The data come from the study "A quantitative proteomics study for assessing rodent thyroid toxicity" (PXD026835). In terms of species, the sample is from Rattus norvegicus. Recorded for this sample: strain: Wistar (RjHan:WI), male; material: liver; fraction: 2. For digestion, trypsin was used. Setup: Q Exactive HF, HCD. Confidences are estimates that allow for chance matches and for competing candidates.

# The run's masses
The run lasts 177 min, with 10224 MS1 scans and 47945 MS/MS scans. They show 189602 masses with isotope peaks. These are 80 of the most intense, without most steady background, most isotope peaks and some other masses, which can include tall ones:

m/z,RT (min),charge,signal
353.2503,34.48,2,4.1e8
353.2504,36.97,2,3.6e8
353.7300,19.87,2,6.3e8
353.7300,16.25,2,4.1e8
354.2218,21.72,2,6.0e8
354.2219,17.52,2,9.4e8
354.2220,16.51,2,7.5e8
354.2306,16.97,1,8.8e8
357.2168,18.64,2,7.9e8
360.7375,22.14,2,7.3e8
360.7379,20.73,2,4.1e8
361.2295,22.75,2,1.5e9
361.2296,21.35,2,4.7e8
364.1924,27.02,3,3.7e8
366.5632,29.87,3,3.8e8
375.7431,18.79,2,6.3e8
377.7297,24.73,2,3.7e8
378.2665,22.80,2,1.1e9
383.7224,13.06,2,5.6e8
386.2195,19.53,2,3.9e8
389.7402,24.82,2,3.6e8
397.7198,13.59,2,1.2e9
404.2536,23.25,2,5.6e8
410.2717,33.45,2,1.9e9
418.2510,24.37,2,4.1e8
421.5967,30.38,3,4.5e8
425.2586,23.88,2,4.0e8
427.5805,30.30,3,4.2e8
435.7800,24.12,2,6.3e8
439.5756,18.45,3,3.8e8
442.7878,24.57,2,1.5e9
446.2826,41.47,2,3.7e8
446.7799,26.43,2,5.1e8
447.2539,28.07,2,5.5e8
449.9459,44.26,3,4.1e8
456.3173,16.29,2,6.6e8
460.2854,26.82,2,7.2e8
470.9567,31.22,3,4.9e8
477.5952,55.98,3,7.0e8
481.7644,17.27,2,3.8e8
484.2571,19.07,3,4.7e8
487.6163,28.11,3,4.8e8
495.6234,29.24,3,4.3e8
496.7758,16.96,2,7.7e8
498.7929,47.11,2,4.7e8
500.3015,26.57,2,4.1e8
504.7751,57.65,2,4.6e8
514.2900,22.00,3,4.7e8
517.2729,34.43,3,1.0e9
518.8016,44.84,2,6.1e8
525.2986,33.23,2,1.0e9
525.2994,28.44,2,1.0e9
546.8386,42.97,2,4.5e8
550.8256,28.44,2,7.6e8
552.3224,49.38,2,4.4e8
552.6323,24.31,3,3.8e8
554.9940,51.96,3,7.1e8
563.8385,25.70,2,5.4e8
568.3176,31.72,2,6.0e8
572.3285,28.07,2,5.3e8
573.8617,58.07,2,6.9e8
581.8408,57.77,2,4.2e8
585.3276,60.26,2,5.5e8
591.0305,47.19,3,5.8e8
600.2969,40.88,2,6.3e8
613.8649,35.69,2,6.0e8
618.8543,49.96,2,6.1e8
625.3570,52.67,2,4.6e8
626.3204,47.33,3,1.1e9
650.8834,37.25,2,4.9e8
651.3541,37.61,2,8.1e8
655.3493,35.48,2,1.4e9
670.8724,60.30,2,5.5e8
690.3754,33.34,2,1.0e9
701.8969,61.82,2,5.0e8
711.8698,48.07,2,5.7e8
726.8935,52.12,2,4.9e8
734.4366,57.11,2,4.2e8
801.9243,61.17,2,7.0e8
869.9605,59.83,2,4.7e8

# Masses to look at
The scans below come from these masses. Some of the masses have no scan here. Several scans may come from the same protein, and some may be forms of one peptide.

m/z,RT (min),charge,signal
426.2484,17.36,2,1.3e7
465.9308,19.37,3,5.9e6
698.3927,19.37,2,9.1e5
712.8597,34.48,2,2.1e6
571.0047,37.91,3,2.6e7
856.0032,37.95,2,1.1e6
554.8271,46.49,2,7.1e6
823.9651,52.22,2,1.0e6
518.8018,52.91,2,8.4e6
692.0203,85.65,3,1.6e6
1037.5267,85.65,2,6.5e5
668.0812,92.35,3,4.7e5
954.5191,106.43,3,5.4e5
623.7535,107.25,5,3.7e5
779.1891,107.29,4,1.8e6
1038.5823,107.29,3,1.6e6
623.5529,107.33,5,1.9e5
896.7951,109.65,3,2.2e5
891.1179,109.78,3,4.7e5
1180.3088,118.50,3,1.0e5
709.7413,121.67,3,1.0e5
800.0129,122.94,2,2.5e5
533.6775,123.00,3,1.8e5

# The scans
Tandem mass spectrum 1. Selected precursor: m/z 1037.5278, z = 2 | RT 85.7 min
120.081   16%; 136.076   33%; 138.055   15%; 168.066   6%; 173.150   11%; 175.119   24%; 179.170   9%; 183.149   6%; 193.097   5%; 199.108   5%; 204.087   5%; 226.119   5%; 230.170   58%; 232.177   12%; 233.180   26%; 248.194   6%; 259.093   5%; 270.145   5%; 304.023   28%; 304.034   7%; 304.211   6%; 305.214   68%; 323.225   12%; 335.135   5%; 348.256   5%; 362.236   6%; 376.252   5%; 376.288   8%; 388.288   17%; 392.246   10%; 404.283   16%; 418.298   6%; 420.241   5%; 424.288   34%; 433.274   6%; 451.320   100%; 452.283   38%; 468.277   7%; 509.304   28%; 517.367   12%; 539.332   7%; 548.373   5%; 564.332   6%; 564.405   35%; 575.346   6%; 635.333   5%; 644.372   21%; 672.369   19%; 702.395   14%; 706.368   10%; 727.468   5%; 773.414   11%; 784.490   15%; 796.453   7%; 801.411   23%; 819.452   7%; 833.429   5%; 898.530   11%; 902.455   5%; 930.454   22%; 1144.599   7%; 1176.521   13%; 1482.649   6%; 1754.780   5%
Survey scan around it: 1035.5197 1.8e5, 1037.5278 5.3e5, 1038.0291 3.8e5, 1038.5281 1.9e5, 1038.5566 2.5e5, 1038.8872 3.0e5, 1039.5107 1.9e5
Peptide matches:
- (+304.21)-FGYEEMDNGYLK(+304.21): very strong, 99%
Marked peaks:
120.081 → F immonium
136.076 → Y immonium
259.093 → internal EE
305.214 → whole tag
335.135 → internal NGY
424.288 → a1
451.320 → y1
452.283 → b1
509.304 → b2
564.405 → y2
644.372 → a3
672.369 → b3
727.468 → y3
773.414 → a4
784.490 → y4
801.411 → b4
898.530 → y5
902.455 → a5
930.454 → b5
1144.599 → y7
1176.521 → b7

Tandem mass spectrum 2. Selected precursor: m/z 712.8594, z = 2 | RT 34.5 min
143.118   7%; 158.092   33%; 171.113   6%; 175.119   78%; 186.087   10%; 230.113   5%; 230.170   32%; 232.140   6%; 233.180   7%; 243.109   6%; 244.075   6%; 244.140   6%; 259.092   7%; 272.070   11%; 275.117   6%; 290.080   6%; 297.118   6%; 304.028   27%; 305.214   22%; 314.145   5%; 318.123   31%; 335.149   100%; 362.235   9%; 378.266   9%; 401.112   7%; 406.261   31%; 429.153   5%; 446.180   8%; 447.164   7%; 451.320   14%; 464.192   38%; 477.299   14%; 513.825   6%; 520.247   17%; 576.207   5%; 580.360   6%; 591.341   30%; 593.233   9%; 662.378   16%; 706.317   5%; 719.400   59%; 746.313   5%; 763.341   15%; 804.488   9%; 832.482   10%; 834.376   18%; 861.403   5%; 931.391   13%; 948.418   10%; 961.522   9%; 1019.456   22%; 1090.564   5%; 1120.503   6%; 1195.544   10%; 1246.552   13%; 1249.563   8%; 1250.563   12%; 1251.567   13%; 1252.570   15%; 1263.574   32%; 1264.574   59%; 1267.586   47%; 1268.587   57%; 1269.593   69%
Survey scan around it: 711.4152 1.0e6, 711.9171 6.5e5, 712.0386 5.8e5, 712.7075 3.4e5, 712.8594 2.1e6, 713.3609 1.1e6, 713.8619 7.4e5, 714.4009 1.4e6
Peptide matches:
- (+304.21)-TANAGIEEC(+57.02)R: very strong, 99%
Marked peaks:
143.118 → internal GI-CO
158.092 → y1-NH3
171.113 → internal GI
175.119 → y1
186.087 → internal AN
243.109 → internal NAG
259.092 → internal EE
272.070 → internal EC(+57.02)-H2O
290.080 → internal EC(+57.02)
305.214 → whole tag
314.145 → internal ANAG
318.123 → y2-NH3
335.149 → y2
378.266 → a1
406.261 → b1
446.180 → y3-H2O
447.164 → y3-NH3
464.192 → y3
477.299 → b2
576.207 → y4-NH3
591.341 → b3
593.233 → y4
662.378 → b4
706.317 → y5
719.400 → b5
746.313 → y6-NH3
763.341 → y6
804.488 → a6
832.482 → b6
834.376 → y7
931.391 → y8-NH3
948.418 → y8
961.522 → b7
1019.456 → y9
1090.564 → b8

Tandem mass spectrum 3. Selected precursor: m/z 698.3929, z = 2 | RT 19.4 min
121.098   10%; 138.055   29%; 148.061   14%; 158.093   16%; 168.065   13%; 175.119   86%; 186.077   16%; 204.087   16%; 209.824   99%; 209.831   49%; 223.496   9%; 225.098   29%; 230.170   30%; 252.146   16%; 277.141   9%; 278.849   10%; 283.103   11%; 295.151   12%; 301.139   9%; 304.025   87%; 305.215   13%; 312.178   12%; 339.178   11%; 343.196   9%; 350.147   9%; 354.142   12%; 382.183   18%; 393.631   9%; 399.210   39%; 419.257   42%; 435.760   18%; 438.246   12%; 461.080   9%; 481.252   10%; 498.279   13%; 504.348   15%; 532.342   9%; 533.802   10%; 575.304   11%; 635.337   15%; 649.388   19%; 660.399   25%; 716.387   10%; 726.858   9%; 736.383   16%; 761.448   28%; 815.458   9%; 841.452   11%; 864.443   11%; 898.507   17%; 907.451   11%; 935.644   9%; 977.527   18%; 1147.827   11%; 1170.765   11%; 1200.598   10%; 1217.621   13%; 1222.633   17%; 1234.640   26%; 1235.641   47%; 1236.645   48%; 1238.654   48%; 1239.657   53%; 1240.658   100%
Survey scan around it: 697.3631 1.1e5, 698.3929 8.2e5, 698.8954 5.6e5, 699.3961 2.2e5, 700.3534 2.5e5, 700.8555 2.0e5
Peptide matches:
- (+304.21)-NLQTHVSHR: very strong, 99%
Marked peaks:
158.093 → y1-NH3
175.119 → y1
295.151 → y2-NH3
305.215 → whole tag
312.178 → y2
343.196 → internal LQT
382.183 → y3-NH3
399.210 → y3
419.257 → b1
481.252 → y4-NH3
498.279 → y4
504.348 → a2
532.342 → b2
533.802 → b7-H2O²⁺
635.337 → y5
660.399 → b3
736.383 → y6
761.448 → b4
864.443 → y7
898.507 → b5
977.527 → y8

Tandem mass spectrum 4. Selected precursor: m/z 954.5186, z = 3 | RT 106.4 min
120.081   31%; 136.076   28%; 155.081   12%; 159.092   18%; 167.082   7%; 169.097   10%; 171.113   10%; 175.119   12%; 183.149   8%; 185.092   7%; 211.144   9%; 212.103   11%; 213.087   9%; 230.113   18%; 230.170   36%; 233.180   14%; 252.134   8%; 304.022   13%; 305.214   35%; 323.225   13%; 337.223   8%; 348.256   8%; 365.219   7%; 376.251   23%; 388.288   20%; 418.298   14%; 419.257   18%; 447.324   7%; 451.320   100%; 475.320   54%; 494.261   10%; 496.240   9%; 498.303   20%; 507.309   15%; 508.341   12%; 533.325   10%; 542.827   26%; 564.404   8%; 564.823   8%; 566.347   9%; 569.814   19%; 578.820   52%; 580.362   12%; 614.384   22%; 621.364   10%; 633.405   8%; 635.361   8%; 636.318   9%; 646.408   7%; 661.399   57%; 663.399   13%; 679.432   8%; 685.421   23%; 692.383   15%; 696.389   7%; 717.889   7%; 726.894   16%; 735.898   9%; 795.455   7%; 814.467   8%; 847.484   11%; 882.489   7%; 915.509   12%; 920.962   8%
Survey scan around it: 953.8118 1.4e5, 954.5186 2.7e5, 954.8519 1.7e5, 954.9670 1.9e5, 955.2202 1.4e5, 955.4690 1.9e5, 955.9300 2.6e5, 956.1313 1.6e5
Peptide matches:
- (+304.21)-AVWPTM(+15.99)VDINSLEGLTEAYK(+304.21): moderate, 80%
Marked peaks:
136.076 → Y immonium
159.092 → W immonium
305.214 → whole tag
348.256 → a1
376.251 → b1
447.324 → a2
451.320 → y1
475.320 → b2
614.384 → y2
633.405 → a3
661.399 → b3
685.421 → y3
814.467 → y4
915.509 → y5

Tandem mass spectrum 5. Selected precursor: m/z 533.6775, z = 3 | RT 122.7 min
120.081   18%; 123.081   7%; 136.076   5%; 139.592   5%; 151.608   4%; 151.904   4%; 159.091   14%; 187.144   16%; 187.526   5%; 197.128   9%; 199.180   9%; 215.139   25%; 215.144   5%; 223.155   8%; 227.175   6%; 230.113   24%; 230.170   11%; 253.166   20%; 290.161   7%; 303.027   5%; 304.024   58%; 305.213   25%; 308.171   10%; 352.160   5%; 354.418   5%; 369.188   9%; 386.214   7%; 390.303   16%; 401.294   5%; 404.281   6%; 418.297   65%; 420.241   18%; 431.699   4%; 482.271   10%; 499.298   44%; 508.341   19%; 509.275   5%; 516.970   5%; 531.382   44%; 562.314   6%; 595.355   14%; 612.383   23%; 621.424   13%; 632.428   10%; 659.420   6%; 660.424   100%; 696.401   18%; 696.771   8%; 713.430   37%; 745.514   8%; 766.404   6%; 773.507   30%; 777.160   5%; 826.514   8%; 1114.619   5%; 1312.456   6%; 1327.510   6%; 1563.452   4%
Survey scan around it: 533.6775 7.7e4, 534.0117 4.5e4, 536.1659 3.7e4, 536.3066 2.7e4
Peptide matches:
- (+304.21)-ILELLTLIRPN: very strong, 99%
Marked peaks:
187.144 → internal LT-CO
197.128 → internal LT-H2O
199.180 → internal LL-CO
215.139 → internal LT
227.175 → internal LL
230.113 → y2
305.213 → whole tag
369.188 → y3-NH3
386.214 → y3
390.303 → a1
418.297 → b1
482.271 → y4-NH3
499.298 → y4
531.382 → b2
595.355 → y5-NH3
612.383 → y5
632.428 → a3
660.424 → b3
696.401 → y6-NH3
713.430 → y6
745.514 → a4
773.507 → b4
826.514 → y7

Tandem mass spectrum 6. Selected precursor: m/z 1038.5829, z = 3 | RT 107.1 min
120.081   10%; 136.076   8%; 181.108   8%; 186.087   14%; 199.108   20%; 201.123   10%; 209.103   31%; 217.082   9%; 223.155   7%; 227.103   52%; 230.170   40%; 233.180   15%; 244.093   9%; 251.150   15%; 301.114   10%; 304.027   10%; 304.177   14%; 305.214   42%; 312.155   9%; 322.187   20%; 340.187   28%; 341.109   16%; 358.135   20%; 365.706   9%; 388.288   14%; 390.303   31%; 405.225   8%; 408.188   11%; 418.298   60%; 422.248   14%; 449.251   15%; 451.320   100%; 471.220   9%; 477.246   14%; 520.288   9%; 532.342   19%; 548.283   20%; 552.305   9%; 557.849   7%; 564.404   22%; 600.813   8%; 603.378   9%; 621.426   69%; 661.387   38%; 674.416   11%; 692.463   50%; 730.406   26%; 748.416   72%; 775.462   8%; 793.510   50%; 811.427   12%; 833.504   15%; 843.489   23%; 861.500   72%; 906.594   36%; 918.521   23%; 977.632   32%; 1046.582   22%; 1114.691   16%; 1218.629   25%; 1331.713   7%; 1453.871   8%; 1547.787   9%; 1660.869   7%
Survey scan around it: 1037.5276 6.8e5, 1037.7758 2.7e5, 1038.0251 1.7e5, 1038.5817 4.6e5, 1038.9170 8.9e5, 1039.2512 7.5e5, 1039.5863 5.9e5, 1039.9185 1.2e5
Peptide matches:
- (+304.21)-INESIGQGDLSELPELHALTAGLK(+304.21): very strong, 99%
Marked peaks:
181.108 → internal HA-CO
186.087 → internal GQ
199.108 → internal PE-CO
201.123 → internal SI
209.103 → internal HA
217.082 → internal ES
223.155 → internal LH-CO
227.103 → internal PE
244.093 → internal NE
251.150 → internal LH
301.114 → internal QGD
305.214 → whole tag
322.187 → internal LHA
340.187 → internal ELP
358.135 → internal GQGD
390.303 → a1
418.298 → b1
451.320 → y1
477.246 → internal PELH
532.342 → b2
548.283 → internal PELHA
557.849 → y8²⁺
564.404 → y2
621.426 → y3
661.387 → b3
692.463 → y4
730.406 → b4-H2O
748.416 → b4
775.462 → y12-NH3²⁺
793.510 → y5
833.504 → a5
843.489 → b5-H2O
861.500 → b5
906.594 → y6
918.521 → b6
977.632 → y7
1046.582 → b7
1114.691 → y8
1218.629 → b9
1331.713 → b10
1453.871 → y11
1547.787 → b12
1660.869 → b13

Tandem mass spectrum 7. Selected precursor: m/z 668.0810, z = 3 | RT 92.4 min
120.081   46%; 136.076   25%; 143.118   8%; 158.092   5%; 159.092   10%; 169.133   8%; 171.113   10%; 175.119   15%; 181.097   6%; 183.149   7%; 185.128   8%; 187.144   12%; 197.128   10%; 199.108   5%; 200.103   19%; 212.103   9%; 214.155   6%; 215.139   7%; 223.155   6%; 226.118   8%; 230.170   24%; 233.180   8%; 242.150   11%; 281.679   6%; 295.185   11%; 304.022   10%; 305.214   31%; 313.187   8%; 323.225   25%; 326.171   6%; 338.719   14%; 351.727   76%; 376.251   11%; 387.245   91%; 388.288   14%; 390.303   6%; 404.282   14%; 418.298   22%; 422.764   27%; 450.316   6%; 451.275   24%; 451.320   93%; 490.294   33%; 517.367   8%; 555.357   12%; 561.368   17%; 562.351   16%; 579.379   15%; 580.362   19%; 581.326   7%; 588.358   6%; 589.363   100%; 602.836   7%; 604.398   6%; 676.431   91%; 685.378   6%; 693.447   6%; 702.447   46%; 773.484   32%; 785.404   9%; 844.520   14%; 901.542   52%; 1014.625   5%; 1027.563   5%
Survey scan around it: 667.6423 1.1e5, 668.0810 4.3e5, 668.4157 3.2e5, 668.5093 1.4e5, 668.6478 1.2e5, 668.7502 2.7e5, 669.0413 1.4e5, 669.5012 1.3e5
Peptide matches:
- (+304.21)-ANVIAAGLAQIPQK(+304.21): very strong, 99%
Marked peaks:
143.118 → internal GL-CO
171.113 → internal GL
185.128 → internal IA
200.103 → internal AQ
214.155 → internal QI-CO
226.118 → internal PQ
242.150 → internal QI
281.679 → y2-NH3²⁺
305.214 → whole tag
313.187 → internal LAQ
338.719 → y3²⁺
376.251 → b1
451.320 → y1
490.294 → b2
561.368 → a3
562.351 → y2-NH3
579.379 → y2
589.363 → b3
676.431 → y3
702.447 → b4
773.484 → b5
844.520 → b6
901.542 → b7
1014.625 → b8

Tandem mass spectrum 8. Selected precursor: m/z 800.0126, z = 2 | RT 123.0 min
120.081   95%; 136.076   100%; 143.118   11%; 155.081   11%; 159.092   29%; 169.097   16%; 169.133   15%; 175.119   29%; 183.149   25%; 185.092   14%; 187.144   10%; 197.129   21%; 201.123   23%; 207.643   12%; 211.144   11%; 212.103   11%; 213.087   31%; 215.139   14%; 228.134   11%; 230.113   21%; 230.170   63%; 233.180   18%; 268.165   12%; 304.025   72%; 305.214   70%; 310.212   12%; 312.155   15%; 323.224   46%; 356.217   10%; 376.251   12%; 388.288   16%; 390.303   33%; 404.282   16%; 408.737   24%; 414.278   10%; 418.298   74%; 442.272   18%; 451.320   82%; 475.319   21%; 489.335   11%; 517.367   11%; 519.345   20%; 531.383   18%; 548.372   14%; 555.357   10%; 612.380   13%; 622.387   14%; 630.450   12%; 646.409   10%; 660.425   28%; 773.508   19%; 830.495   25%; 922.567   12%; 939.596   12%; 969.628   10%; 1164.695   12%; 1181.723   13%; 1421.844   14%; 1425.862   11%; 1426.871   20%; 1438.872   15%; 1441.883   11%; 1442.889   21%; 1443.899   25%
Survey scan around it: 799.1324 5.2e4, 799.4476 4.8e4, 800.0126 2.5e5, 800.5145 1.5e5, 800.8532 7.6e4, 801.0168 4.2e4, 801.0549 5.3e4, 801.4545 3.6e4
Same neutral mass as scan 5, at another charge and at about the same time. The peaks in common include scan 5's b1, b2, b3, b4, y2 and y5.
Peptide matches:
- (+304.21)-ILELLTLIRPN: very strong, 99%
Marked peaks:
212.103 → y2-H2O
213.087 → y2-NH3
230.113 → y2
305.214 → whole tag
390.303 → a1
418.298 → b1
531.383 → b2
612.380 → y5
660.425 → b3
773.508 → b4
922.567 → y8-NH3
939.596 → y8
969.628 → b6-H2O
1164.695 → y10-NH3
1181.723 → y10

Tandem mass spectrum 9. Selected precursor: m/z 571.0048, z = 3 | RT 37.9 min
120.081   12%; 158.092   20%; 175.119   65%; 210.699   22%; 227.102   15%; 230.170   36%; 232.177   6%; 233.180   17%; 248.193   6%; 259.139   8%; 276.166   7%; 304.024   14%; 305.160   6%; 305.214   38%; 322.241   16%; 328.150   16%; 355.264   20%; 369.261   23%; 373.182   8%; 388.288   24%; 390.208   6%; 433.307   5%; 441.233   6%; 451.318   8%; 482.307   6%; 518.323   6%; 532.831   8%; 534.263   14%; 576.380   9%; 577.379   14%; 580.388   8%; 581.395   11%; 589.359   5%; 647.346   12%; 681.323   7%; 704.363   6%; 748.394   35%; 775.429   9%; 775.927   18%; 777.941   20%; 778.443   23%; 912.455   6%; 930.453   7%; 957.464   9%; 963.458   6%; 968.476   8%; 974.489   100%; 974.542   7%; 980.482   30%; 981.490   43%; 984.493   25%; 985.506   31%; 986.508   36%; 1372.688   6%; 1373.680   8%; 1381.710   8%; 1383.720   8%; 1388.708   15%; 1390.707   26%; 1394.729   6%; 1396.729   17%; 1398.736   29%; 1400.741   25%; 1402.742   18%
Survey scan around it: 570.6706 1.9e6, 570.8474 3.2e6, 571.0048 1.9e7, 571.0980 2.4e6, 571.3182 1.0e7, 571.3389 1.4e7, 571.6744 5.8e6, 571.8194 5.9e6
Peptide matches:
- (+304.21)-K(+304.21)PETLGSNTR: very strong, 99%
Marked peaks:
158.092 → y1-NH3
175.119 → y1
259.139 → y2-NH3
276.166 → y2
305.214 → whole tag
328.150 → internal PET
369.261 → b1²⁺
373.182 → y3-NH3
390.208 → y3
441.233 → internal PETL
482.307 → b3²⁺
532.831 → b4²⁺
534.263 → y5
647.346 → y6
748.394 → y7
957.464 → y9-NH3
974.489 → y9

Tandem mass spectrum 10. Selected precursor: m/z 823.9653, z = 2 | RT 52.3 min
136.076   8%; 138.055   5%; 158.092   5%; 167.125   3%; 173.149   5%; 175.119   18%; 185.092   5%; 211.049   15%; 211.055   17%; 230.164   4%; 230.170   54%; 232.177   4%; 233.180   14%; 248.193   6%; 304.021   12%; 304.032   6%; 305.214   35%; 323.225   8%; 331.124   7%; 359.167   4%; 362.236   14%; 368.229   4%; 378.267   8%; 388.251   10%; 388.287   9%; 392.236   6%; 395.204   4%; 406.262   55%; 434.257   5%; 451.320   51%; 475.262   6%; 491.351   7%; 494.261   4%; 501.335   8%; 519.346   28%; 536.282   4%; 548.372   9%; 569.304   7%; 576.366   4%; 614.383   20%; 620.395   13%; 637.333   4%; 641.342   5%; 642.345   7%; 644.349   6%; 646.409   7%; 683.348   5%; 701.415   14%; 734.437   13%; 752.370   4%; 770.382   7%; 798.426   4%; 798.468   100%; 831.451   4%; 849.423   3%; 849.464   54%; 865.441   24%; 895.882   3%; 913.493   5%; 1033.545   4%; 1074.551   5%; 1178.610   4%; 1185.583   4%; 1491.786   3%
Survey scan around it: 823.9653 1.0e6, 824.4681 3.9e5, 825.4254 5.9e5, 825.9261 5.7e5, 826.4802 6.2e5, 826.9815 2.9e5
Peptide matches:
- (+304.21)-TITNDPSYK(+304.21): very strong, 99%
Marked peaks:
136.076 → Y immonium
185.092 → internal PS
305.214 → whole tag
331.124 → internal TND
378.267 → a1
406.262 → b1
451.320 → y1
491.351 → a2
501.335 → b2-H2O
519.346 → b2
614.383 → y2
620.395 → b3
701.415 → y3
734.437 → b4
798.468 → y4
831.451 → b5-H2O
849.464 → b5
913.493 → y5
1033.545 → b7
1178.610 → b8-H2O

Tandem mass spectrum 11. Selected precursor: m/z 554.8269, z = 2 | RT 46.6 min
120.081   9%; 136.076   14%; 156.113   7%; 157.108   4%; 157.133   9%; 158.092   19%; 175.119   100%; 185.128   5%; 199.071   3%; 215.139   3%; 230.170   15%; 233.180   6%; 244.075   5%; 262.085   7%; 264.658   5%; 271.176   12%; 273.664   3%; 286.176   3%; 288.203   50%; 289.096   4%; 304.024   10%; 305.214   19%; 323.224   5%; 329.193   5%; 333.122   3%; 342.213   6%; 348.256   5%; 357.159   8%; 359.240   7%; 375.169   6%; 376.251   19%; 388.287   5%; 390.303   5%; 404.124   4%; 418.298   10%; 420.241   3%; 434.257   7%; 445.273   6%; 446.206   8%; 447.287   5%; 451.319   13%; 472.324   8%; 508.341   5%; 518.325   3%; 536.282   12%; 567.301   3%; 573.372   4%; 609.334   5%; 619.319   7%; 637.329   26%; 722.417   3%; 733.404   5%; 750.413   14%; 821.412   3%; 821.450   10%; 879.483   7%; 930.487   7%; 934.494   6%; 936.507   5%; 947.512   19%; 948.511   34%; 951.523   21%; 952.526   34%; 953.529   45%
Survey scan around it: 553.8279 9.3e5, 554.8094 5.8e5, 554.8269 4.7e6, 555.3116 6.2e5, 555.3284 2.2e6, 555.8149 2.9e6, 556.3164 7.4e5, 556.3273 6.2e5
Peptide matches:
- (+304.21)-AC(+57.02)TIAIR: very strong, 99%
Marked peaks:
157.108 → y1-H2O
157.133 → internal IA-CO
158.092 → y1-NH3
175.119 → y1
185.128 → internal IA
215.139 → internal TI
244.075 → internal C(+57.02)T-H2O
262.085 → internal C(+57.02)T
271.176 → y2-NH3
286.176 → internal TIA
288.203 → y2
305.214 → whole tag
342.213 → y3-NH3
348.256 → a1
357.159 → internal C(+57.02)TI-H2O
359.240 → y3
375.169 → internal C(+57.02)TI
376.251 → b1
446.206 → internal C(+57.02)TIA
472.324 → y4
536.282 → b2
573.372 → y5
609.334 → a3
619.319 → b3-H2O
637.329 → b3
722.417 → a4
733.404 → y6
750.413 → b4
821.450 → b5

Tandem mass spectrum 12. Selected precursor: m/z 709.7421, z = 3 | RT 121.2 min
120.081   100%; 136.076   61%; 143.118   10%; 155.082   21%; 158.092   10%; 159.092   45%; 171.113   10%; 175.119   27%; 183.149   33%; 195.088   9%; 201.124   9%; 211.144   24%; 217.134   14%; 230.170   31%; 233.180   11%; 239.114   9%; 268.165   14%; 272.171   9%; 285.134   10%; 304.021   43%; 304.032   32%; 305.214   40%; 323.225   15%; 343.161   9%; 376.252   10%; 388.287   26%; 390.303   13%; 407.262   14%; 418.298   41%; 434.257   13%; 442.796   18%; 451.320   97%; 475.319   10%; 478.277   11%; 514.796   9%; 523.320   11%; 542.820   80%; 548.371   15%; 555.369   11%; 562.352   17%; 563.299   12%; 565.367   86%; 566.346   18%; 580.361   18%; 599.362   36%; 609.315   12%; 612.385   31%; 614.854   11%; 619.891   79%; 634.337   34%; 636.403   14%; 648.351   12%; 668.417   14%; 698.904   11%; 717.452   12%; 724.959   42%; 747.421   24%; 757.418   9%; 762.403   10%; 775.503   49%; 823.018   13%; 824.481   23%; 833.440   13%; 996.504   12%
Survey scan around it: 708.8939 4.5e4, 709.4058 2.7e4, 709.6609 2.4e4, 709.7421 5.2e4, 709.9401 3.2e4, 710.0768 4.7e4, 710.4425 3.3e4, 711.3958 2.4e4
Peptide matches:
- (+304.21)-LFPLLATAYAFHFVGR: very strong, 99%
Marked peaks:
120.081 → F immonium
136.076 → Y immonium
158.092 → y1-NH3
175.119 → y1
305.214 → whole tag
390.303 → a1
418.298 → b1
478.277 → y4
565.367 → b2
762.403 → y6
775.503 → b4
833.440 → y7
996.504 → y8

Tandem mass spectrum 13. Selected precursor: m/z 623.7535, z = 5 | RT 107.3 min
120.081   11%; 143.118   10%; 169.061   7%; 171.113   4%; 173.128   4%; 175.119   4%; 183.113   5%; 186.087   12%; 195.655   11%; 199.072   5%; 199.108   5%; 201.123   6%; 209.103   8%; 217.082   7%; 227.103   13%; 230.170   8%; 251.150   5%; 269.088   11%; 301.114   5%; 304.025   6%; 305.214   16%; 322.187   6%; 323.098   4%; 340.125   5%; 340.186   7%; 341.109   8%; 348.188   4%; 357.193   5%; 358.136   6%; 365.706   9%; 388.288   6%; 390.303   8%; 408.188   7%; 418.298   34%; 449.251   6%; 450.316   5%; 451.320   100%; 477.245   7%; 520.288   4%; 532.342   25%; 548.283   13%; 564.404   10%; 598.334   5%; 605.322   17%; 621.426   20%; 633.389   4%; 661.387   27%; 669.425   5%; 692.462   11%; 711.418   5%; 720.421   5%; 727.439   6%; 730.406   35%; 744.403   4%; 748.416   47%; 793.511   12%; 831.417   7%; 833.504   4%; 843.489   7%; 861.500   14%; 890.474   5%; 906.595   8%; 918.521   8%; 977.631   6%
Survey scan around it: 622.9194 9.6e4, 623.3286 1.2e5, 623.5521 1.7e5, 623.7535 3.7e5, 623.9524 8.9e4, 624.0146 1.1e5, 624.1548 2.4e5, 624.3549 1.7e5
Peptide matches:
- (+304.21)-INESIGQGDLSELPELHALTAGLK(+304.21) with an M+1 precursor: very strong, 99%
Marked peaks:
143.118 → internal IG-CO
171.113 → internal IG
173.128 → internal SI-CO
183.113 → internal SI-H2O
186.087 → internal GQ
199.072 → internal ES-H2O
199.108 → internal PE-CO
201.123 → internal SI
209.103 → internal HA
217.082 → internal ES
227.103 → internal PE
251.150 → internal LH
301.114 → internal QGD
305.214 → whole tag
322.187 → internal LHA
340.186 → internal ELP
358.136 → internal GQGD
390.303 → a1
418.298 → b1
451.320 → y1
477.245 → internal PELH
532.342 → b2
548.283 → internal PELHA
564.404 → y2
621.426 → y3
633.389 → a3
661.387 → b3
692.462 → y4
720.421 → a4
727.439 → y11²⁺
730.406 → b4-H2O
748.416 → b4
793.511 → y5
833.504 → a5
843.489 → b5-H2O
861.500 → b5
906.595 → y6
918.521 → b6
977.631 → y7

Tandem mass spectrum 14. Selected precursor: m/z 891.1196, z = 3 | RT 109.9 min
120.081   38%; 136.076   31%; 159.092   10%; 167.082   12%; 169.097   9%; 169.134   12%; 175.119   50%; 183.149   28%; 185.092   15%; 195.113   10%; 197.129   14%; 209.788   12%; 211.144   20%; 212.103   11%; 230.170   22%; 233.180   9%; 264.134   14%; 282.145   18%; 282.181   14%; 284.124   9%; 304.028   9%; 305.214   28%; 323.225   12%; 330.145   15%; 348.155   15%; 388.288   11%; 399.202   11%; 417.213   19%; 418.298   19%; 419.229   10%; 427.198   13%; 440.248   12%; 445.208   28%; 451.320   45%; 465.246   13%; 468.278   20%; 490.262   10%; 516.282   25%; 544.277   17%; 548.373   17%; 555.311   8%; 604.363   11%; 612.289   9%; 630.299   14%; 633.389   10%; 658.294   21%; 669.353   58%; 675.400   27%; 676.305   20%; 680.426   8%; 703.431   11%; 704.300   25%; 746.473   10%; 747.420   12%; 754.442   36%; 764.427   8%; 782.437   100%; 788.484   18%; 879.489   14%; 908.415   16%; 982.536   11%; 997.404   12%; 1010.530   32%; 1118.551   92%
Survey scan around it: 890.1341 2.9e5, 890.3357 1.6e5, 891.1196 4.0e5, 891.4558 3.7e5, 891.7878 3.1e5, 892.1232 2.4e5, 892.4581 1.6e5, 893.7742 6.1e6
Peptide matches:
- (+304.21)-YSGGLPMPPSYVPIAMSELSDR: strong, 90%
Marked peaks:
136.076 → Y immonium
175.119 → y1
264.134 → internal PPS-H2O
282.145 → internal PPS
282.181 → internal PIA
305.214 → whole tag
330.145 → internal PSY-H2O
348.155 → internal PSY
445.208 → internal PPSY
468.278 → b1
490.262 → y4
544.277 → internal PPSYV
555.311 → b2
669.353 → b4
754.442 → a5
764.427 → b5-H2O
782.437 → b5
879.489 → b6
908.415 → y8
982.536 → a7
1010.530 → b7
1118.551 → y10

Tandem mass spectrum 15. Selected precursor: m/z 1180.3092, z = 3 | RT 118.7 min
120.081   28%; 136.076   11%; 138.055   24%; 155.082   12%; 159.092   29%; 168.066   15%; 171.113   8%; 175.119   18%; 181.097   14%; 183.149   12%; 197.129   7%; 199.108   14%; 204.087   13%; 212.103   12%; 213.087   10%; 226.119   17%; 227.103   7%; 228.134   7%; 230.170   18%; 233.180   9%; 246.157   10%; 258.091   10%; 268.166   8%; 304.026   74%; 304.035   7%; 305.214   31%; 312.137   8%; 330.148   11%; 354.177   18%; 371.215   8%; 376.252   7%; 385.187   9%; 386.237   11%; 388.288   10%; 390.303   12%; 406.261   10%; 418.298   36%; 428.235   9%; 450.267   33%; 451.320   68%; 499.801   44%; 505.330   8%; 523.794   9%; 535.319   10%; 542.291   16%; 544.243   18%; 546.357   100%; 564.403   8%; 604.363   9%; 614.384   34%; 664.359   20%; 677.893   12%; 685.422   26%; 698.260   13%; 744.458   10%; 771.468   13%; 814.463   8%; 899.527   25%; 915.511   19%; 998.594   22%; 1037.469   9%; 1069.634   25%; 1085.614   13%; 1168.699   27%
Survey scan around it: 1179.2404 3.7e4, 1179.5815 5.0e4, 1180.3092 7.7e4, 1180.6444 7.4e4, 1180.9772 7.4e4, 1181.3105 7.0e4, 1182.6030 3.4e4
Peptide matches:
- (+304.21)-IQPQQVAVWPTMVDINSLEGLTEAYK(+304.21): very strong, 99%
Marked peaks:
136.076 → Y immonium
159.092 → W immonium
171.113 → internal VA
181.097 → internal PT-H2O
199.108 → internal PT
226.119 → internal QP
228.134 → internal QV
305.214 → whole tag
312.137 → internal PTM-H2O
330.148 → internal PTM
354.177 → internal QPQ
385.187 → internal WPT
390.303 → a1
418.298 → b1
451.320 → y1
544.243 → internal PTMVD
546.357 → b2
614.384 → y2
685.422 → y3
771.468 → b4
814.463 → y4
899.527 → b5
915.511 → y5
998.594 → b6
1069.634 → b7
1085.614 → y7
1168.699 → b8

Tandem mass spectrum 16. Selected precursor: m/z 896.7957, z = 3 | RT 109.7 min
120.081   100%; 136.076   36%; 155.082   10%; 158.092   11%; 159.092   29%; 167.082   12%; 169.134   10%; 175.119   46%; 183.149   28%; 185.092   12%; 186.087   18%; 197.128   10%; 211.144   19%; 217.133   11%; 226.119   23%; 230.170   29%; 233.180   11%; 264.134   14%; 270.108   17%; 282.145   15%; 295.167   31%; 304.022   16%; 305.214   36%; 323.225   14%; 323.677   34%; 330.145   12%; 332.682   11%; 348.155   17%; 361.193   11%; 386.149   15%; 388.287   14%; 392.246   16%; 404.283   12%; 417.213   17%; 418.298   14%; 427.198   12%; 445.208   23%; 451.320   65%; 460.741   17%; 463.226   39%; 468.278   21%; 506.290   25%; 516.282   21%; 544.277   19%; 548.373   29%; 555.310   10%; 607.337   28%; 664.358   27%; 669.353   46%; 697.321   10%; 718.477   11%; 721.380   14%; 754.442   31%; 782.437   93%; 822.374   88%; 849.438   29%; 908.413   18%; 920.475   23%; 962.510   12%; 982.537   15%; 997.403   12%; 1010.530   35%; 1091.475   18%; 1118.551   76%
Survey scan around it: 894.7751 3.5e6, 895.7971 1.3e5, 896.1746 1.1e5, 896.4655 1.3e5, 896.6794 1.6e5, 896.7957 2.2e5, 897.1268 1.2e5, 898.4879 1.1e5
Peptide matches:
- (+304.21)-YSGGLPM(+15.99)PPSYVPIAMSELSDR with an M+1 precursor: moderate, 65%
Marked peaks:
136.076 → Y immonium
158.092 → y1-NH3
175.119 → y1
264.134 → internal PPS-H2O
282.145 → internal PPS
305.214 → whole tag
330.145 → internal PSY-H2O
348.155 → internal PSY
445.208 → internal PPSY
468.278 → b1
544.277 → internal PPSYV
555.310 → b2
669.353 → b4
754.442 → a5
782.437 → b5
908.413 → y8
1118.551 → y10

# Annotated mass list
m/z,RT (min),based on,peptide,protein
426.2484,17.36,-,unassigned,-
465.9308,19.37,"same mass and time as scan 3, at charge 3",(+304.21)-NLQTHVSHR,Acox1
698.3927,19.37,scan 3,(+304.21)-NLQTHVSHR,Acox1
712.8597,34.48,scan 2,(+304.21)-TANAGIEEC(+57.02)R,Acox1
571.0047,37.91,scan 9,(+304.21)-K(+304.21)PETLGSNTR,Ugt2b34
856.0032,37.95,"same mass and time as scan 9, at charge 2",(+304.21)-K(+304.21)PETLGSNTR,Ugt2b34
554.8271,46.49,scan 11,(+304.21)-AC(+57.02)TIAIR,Acox1
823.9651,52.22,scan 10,(+304.21)-TITNDPSYK(+304.21),Ugt2b34
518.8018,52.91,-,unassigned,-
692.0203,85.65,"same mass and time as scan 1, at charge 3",(+304.21)-FGYEEMDNGYLK(+304.21),Acox1
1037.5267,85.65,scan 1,(+304.21)-FGYEEMDNGYLK(+304.21),Acox1
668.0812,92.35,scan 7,(+304.21)-ANVIAAGLAQIPQK(+304.21),Ugt2b34
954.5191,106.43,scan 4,(+304.21)-AVWPTM(+15.99)VDINSLEGLTEAYK(+304.21) (uncertain),"Acox1, if the peptide is right"
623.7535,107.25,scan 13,(+304.21)-INESIGQGDLSELPELHALTAGLK(+304.21) with an M+1 precursor,Acox1
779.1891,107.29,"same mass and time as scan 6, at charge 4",(+304.21)-INESIGQGDLSELPELHALTAGLK(+304.21),Acox1
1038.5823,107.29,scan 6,(+304.21)-INESIGQGDLSELPELHALTAGLK(+304.21),Acox1
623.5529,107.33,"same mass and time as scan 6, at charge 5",(+304.21)-INESIGQGDLSELPELHALTAGLK(+304.21),Acox1
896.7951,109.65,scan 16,(+304.21)-YSGGLPM(+15.99)PPSYVPIAMSELSDR with an M+1 precursor (uncertain),"Ugt2b34, if the peptide is right"
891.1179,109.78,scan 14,(+304.21)-YSGGLPMPPSYVPIAMSELSDR,Ugt2b34
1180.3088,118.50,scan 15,(+304.21)-IQPQQVAVWPTMVDINSLEGLTEAYK(+304.21),Acox1
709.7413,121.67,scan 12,(+304.21)-LFPLLATAYAFHFVGR,Acox1
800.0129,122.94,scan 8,(+304.21)-ILELLTLIRPN,Acox1
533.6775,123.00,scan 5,(+304.21)-ILELLTLIRPN,Acox1

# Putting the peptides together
- Scans 1, 2, 3, 5, 6, 8, 11, 12, 13 and 15: 8 peptides of Peroxisomal acyl-coenzyme A oxidase 1 (Acox1, P07872). These scans cover residues 230-241, 296-302, 331-346, 355-378, 384-393, 463-488, 501-509 and 592-602 of its 661 residues. Scan 4 may belong here too.
- Scans 7, 9, 10 and 14: 4 peptides of UDP-glucuronosyltransferase (Ugt2b34, D4A132). These scans cover residues 186-207, 324-337, 346-355 and 434-442 of its 532 residues. Scan 16 may belong here too.